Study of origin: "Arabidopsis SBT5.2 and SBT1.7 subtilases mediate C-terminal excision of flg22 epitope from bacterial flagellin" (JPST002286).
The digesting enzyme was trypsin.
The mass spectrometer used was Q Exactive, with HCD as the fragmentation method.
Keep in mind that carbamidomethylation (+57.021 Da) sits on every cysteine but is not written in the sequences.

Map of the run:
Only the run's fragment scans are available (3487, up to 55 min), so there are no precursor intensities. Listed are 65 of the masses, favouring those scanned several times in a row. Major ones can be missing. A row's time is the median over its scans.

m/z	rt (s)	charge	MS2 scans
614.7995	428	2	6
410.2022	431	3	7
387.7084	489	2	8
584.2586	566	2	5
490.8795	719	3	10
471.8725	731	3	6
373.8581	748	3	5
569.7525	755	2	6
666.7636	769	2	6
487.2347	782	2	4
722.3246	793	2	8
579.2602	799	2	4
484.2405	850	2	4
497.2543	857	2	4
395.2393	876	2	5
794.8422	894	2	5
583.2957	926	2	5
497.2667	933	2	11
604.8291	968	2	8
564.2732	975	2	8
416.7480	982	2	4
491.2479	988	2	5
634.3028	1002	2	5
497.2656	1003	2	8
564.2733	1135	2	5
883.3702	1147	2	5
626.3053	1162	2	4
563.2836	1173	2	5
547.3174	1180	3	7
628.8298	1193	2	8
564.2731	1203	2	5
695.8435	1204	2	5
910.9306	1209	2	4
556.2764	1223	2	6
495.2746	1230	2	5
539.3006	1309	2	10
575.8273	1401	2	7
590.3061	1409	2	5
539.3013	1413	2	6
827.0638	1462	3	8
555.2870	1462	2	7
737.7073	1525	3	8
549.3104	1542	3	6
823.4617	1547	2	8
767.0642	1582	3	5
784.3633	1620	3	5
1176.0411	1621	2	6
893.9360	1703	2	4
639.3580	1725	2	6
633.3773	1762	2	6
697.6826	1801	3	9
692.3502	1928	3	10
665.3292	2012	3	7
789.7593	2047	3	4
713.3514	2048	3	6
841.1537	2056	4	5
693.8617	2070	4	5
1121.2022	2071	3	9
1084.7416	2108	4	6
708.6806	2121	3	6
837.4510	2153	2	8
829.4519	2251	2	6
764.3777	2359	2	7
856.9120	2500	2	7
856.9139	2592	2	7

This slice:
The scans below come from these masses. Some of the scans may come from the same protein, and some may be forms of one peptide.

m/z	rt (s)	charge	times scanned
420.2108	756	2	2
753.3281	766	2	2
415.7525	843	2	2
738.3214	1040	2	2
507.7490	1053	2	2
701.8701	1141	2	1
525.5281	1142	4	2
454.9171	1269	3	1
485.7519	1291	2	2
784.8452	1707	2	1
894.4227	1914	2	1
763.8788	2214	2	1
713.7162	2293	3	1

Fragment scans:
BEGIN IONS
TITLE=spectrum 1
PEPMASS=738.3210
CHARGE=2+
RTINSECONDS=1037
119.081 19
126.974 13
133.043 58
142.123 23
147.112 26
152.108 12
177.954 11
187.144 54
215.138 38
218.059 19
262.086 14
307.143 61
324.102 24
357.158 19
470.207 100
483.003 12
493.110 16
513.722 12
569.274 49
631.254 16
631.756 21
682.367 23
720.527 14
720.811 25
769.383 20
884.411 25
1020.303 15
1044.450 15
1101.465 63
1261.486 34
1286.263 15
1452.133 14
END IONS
Best match: LTCGCDSLVYCK (99%)
Peak annotations: immonium C(cam) 133.043 | y1 147.112 | a2 187.144 | b2 215.138 | int. CG 218.059 | int. TC 262.086 | y2 307.143 | int. YC 324.102 | b3-H2O 357.158 | y3 470.207 | y8-H2O++ 513.722 | y4 569.274 | y10++ 631.254 | y10++ isotope 631.756 | y5 682.367 | y6 769.383 | y7 884.411 | y8 1044.450 | y9 1101.465 | y10 1261.486

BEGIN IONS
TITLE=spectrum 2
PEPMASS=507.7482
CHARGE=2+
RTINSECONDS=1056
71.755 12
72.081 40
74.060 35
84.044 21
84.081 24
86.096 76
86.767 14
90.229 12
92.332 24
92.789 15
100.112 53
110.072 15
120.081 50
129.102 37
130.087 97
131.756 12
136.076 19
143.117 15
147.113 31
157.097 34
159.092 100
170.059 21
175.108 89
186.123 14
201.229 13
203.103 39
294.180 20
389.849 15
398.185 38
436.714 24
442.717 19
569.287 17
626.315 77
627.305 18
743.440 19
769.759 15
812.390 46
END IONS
Best match: TTWGSTSFK (99%)
Peak annotations: a1 74.060 | immonium K-NH3 84.081 | immonium F 120.081 | y1-H2O 129.102 | y1-NH3 130.087 | y1 147.113 | immonium W 159.092 | a2 175.108 | b2 203.103 | y2 294.180 | y7-NH3++ 398.185 | y5 569.287 | y6 626.315 | y7 812.390

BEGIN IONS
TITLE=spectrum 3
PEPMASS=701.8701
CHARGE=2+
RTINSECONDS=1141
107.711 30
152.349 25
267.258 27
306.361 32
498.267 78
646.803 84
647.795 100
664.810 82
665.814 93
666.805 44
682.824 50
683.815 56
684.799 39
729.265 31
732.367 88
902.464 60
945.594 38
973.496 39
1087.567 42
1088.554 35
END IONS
Best match: TTINAGIYAPPER (90%)
Peak annotations: y4 498.267 | y6 732.367 | y8 902.464 | y9 973.496 | y10 1087.567

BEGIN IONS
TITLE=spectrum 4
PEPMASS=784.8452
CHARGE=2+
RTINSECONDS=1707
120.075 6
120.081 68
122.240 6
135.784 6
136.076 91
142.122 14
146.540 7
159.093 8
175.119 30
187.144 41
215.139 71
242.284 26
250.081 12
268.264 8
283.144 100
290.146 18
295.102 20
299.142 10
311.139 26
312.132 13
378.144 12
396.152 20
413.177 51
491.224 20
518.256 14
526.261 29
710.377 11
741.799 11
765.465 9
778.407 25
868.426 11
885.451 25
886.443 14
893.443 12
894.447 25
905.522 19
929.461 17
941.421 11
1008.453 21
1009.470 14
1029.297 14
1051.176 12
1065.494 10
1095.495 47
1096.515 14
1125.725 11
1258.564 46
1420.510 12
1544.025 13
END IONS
Best match: FYYSDDFLVEDR (99%)
Peak annotations: immonium F 120.081 | immonium Y 136.076 | y1 175.119 | a2 283.144 | y2 290.146 | b2 311.139 | y4 518.256 | y6 778.407 | y7 893.443 | y9 1095.495 | y10 1258.564

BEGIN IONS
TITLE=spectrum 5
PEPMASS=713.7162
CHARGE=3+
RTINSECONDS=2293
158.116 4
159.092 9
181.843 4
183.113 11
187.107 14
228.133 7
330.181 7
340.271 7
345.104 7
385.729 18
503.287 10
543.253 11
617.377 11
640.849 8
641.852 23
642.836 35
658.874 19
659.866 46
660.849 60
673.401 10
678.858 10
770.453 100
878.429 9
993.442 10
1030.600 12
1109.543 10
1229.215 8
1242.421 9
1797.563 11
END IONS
Best match: GVAFFGNGPYVFLPGIQISR (90%)
Peak annotations: b3 228.133 | y7++ 385.729 | y4 503.287 | y6 673.401 | y7 770.453 | b10-NH3 993.442 | y9 1030.600 | b11 1109.543

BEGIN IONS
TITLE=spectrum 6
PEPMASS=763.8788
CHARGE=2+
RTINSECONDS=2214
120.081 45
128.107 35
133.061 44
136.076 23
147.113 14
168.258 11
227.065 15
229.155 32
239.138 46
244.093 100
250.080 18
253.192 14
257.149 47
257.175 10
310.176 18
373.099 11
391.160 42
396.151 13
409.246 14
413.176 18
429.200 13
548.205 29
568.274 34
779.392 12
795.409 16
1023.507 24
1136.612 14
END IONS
Best match: DQFLDIEAWVYK (99%)
Peak annotations: immonium F 120.081 | immonium Y 136.076 | y1 147.113 | b2-NH3 227.065 | b2 244.093 | y2 310.176 | b3 391.160 | y3 409.246 | int. DIEA 429.200 | y6 795.409 | y8 1023.507 | y9 1136.612

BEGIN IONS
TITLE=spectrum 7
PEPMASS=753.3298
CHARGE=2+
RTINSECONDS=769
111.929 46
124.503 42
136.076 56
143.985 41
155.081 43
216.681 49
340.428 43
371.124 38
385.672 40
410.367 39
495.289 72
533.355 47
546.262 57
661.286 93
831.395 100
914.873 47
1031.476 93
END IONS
Best match: SDSGGAAEAVDEANGR (90%)
Peak annotations: y5 546.262 | y6 661.286 | y8 831.395 | y10 1031.476

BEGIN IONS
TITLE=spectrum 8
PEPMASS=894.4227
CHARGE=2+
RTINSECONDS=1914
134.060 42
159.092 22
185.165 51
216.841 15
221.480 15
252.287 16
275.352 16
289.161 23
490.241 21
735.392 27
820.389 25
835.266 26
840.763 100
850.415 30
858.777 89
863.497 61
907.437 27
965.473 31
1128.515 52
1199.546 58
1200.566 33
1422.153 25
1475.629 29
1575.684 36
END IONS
Best match: LVTGSMAYDDIWFGGR (90%)
Peak annotations: immonium W 159.092 | a2 185.165 | y3 289.161 | y6 735.392 | y7 850.415 | y9 1128.515 | y10 1199.546 | y14 1575.684

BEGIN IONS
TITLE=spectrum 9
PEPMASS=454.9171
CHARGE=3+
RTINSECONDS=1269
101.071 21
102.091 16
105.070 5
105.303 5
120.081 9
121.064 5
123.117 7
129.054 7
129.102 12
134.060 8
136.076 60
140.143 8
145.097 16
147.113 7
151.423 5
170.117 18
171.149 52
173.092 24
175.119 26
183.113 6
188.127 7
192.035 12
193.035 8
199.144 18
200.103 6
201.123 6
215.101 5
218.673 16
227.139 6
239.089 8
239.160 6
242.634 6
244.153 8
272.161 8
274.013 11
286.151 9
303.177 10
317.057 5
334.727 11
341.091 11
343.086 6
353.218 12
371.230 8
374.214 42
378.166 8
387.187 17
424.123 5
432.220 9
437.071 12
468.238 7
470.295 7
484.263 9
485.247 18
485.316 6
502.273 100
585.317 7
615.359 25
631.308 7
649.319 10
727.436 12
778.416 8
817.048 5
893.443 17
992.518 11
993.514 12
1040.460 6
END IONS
Best match: VVTAVDYIQAQR (99%)
Peak annotations: immonium Q 101.071 | immonium Y 136.076 | int. TA-CO 145.097 | a2 171.149 | int. TA 173.092 | y1 175.119 | int. VT-H2O 183.113 | b2 199.144 | int. QA 200.103 | int. VT 201.123 | int. VD 215.101 | int. VTA 272.161 | y2-NH3 286.151 | y2 303.177 | b4-H2O 353.218 | b4 371.230 | y3 374.214 | int. VDY 378.166 | int. TAVD 387.187 | b5 470.295 | y4-H2O 484.263 | y4-NH3 485.247 | y4 502.273 | b6 585.317 | y5 615.359 | y6 778.416 | y7 893.443 | y8 992.518 | y8 isotope 993.514

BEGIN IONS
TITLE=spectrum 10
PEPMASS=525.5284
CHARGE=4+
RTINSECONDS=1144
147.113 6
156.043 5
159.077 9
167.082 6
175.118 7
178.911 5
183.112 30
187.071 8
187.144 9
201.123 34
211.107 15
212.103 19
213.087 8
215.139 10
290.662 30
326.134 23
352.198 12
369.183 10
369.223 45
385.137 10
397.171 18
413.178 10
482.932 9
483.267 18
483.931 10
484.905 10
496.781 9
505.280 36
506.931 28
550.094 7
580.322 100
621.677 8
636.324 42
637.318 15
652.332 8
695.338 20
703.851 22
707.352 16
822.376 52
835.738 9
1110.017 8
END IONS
Best match: KRPPIDDLGPDDSIPNPPR (90%)
Peak annotations: y1 175.118 | y5++ 290.662 | y3-NH3 352.198 | y3 369.223 | int. GPDD 385.137 | y4 483.267 | b9++ 496.781 | y5 580.322 | b13-NH3++ 695.338 | b13++ 703.851

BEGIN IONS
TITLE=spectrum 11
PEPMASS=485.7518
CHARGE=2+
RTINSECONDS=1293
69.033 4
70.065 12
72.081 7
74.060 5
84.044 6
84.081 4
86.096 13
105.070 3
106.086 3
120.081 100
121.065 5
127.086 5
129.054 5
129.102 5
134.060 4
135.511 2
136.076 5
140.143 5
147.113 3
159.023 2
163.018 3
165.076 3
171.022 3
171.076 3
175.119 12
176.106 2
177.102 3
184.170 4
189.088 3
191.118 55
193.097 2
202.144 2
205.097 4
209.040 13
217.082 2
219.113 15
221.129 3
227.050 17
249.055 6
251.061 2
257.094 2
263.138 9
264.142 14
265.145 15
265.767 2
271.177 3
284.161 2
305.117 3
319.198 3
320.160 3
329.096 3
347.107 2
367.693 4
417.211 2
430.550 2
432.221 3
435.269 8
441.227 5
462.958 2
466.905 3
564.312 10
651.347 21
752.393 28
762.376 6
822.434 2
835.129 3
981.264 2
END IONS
Best match: AFTSEFIR (99%)
Peak annotations: immonium T 74.060 | immonium E-H2O 84.044 | immonium L/I 86.096 | immonium F 120.081 | int. TS-H2O 171.076 | y1 175.119 | int. TS 189.088 | a2 191.118 | int. SE 217.082 | b2 219.113 | y2-NH3 271.177 | b3 320.160 | y6-H2O++ 367.693 | y3 435.269 | y7-H2O++ 441.227 | y4 564.312 | y5 651.347 | y6 752.393

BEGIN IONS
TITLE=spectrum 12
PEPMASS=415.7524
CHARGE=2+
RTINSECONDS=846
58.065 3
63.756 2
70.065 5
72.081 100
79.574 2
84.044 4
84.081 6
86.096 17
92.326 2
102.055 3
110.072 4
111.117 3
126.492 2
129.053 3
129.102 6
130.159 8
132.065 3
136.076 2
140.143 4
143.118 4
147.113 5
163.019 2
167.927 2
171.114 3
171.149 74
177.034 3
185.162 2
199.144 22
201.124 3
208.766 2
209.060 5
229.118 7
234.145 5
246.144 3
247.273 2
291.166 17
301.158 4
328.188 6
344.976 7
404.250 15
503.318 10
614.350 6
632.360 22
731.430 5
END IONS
Best match: VVEVLGSK (99%)
Peak annotations: immonium V 72.081 | immonium E-H2O 84.044 | immonium K-NH3 84.081 | immonium L/I 86.096 | immonium E 102.055 | y1-H2O 129.102 | int. LG-CO 143.118 | y1 147.113 | int. LG 171.114 | a2 171.149 | b2 199.144 | int. VE-CO 201.124 | int. VE 229.118 | y2 234.145 | y3 291.166 | b3 328.188 | y4 404.250 | y5 503.318 | y6-H2O 614.350 | y6 632.360 | y7 731.430

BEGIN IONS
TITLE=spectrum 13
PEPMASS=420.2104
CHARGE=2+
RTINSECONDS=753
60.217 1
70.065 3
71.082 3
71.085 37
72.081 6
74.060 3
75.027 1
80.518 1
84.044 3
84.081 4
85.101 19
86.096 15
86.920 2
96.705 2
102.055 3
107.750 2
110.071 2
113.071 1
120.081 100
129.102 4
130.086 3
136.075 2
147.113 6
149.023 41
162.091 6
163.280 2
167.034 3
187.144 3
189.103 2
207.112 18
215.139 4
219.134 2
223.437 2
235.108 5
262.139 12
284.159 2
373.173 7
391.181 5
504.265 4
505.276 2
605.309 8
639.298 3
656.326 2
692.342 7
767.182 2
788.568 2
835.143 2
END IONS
Best match: FSTLEDK (99%)
Peak annotations: immonium T 74.060 | immonium E-H2O 84.044 | immonium K-NH3 84.081 | immonium L/I 86.096 | immonium E 102.055 | immonium F 120.081 | y1-H2O 129.102 | y1-NH3 130.086 | y1 147.113 | int. TL-CO 187.144 | a2 207.112 | int. TL 215.139 | b2 235.108 | y2 262.139 | y3-H2O 373.173 | y3 391.181 | y4 504.265 | y5 605.309 | y6 692.342

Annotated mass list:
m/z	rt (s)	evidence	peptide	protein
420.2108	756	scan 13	FSTLEDK	MATH domain-containing protein (A0A178UBW1)
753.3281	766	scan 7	SDSGGAAEAVDEANGR	C7A10.410
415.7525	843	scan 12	VVEVLGSK	Amidase family protein (F4K6N3)
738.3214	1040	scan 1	LTCGCDSLVYCK	C7A10.410
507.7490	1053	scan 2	TTWGSTSFK	Amidase family protein (F4K6N3)
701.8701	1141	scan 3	TTINAGIYAPPER	Amidase family protein (F4K6N3)
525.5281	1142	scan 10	KRPPIDDLGPDDSIPNPPR	Amidase family protein (F4K6N3)
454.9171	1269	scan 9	VVTAVDYIQAQR	Amidase family protein (F4K6N3)
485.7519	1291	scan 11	AFTSEFIR	hypothetical protein (A0A7G2DQB0)
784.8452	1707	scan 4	FYYSDDFLVEDR	MATH domain-containing protein (A0A178UBW1)
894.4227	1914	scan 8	LVTGSMAYDDIWFGGR	Amidase family protein (F4K6N3)
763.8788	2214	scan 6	DQFLDIEAWVYK	Amidase family protein (F4K6N3)
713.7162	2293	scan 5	GVAFFGNGPYVFLPGIQISR	hypothetical protein (A0A7G2DQB0)

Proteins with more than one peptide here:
- Scans 1 and 7: 2 peptides of MAP3K-like protein kinase (C7A10.410, O23190, Arabidopsis thaliana). These scans cover residues 636-663 of its 799 residues.
- Scans 2, 3, 6, 8, 9, 10 and 12: 7 peptides of Amidase family protein (At5g07360, F4K6N3, Arabidopsis thaliana). These scans cover residues 286-306, 319-334, 462-469, 528-539, 599-611 and 631-649 of its 659 residues.
- Scans 4 and 13: 2 peptides of MATH domain-containing protein (AXX17_At5g26270, A0A178UBW1, Arabidopsis thaliana). These scans cover residues 222-240 of its 351 residues.
- Scans 5 and 11: 2 peptides of hypothetical protein (AT9943_LOCUS201, A0A7G2DQB0, Arabidopsis thaliana). These scans cover residues 210-229 and 305-312 of its 434 residues.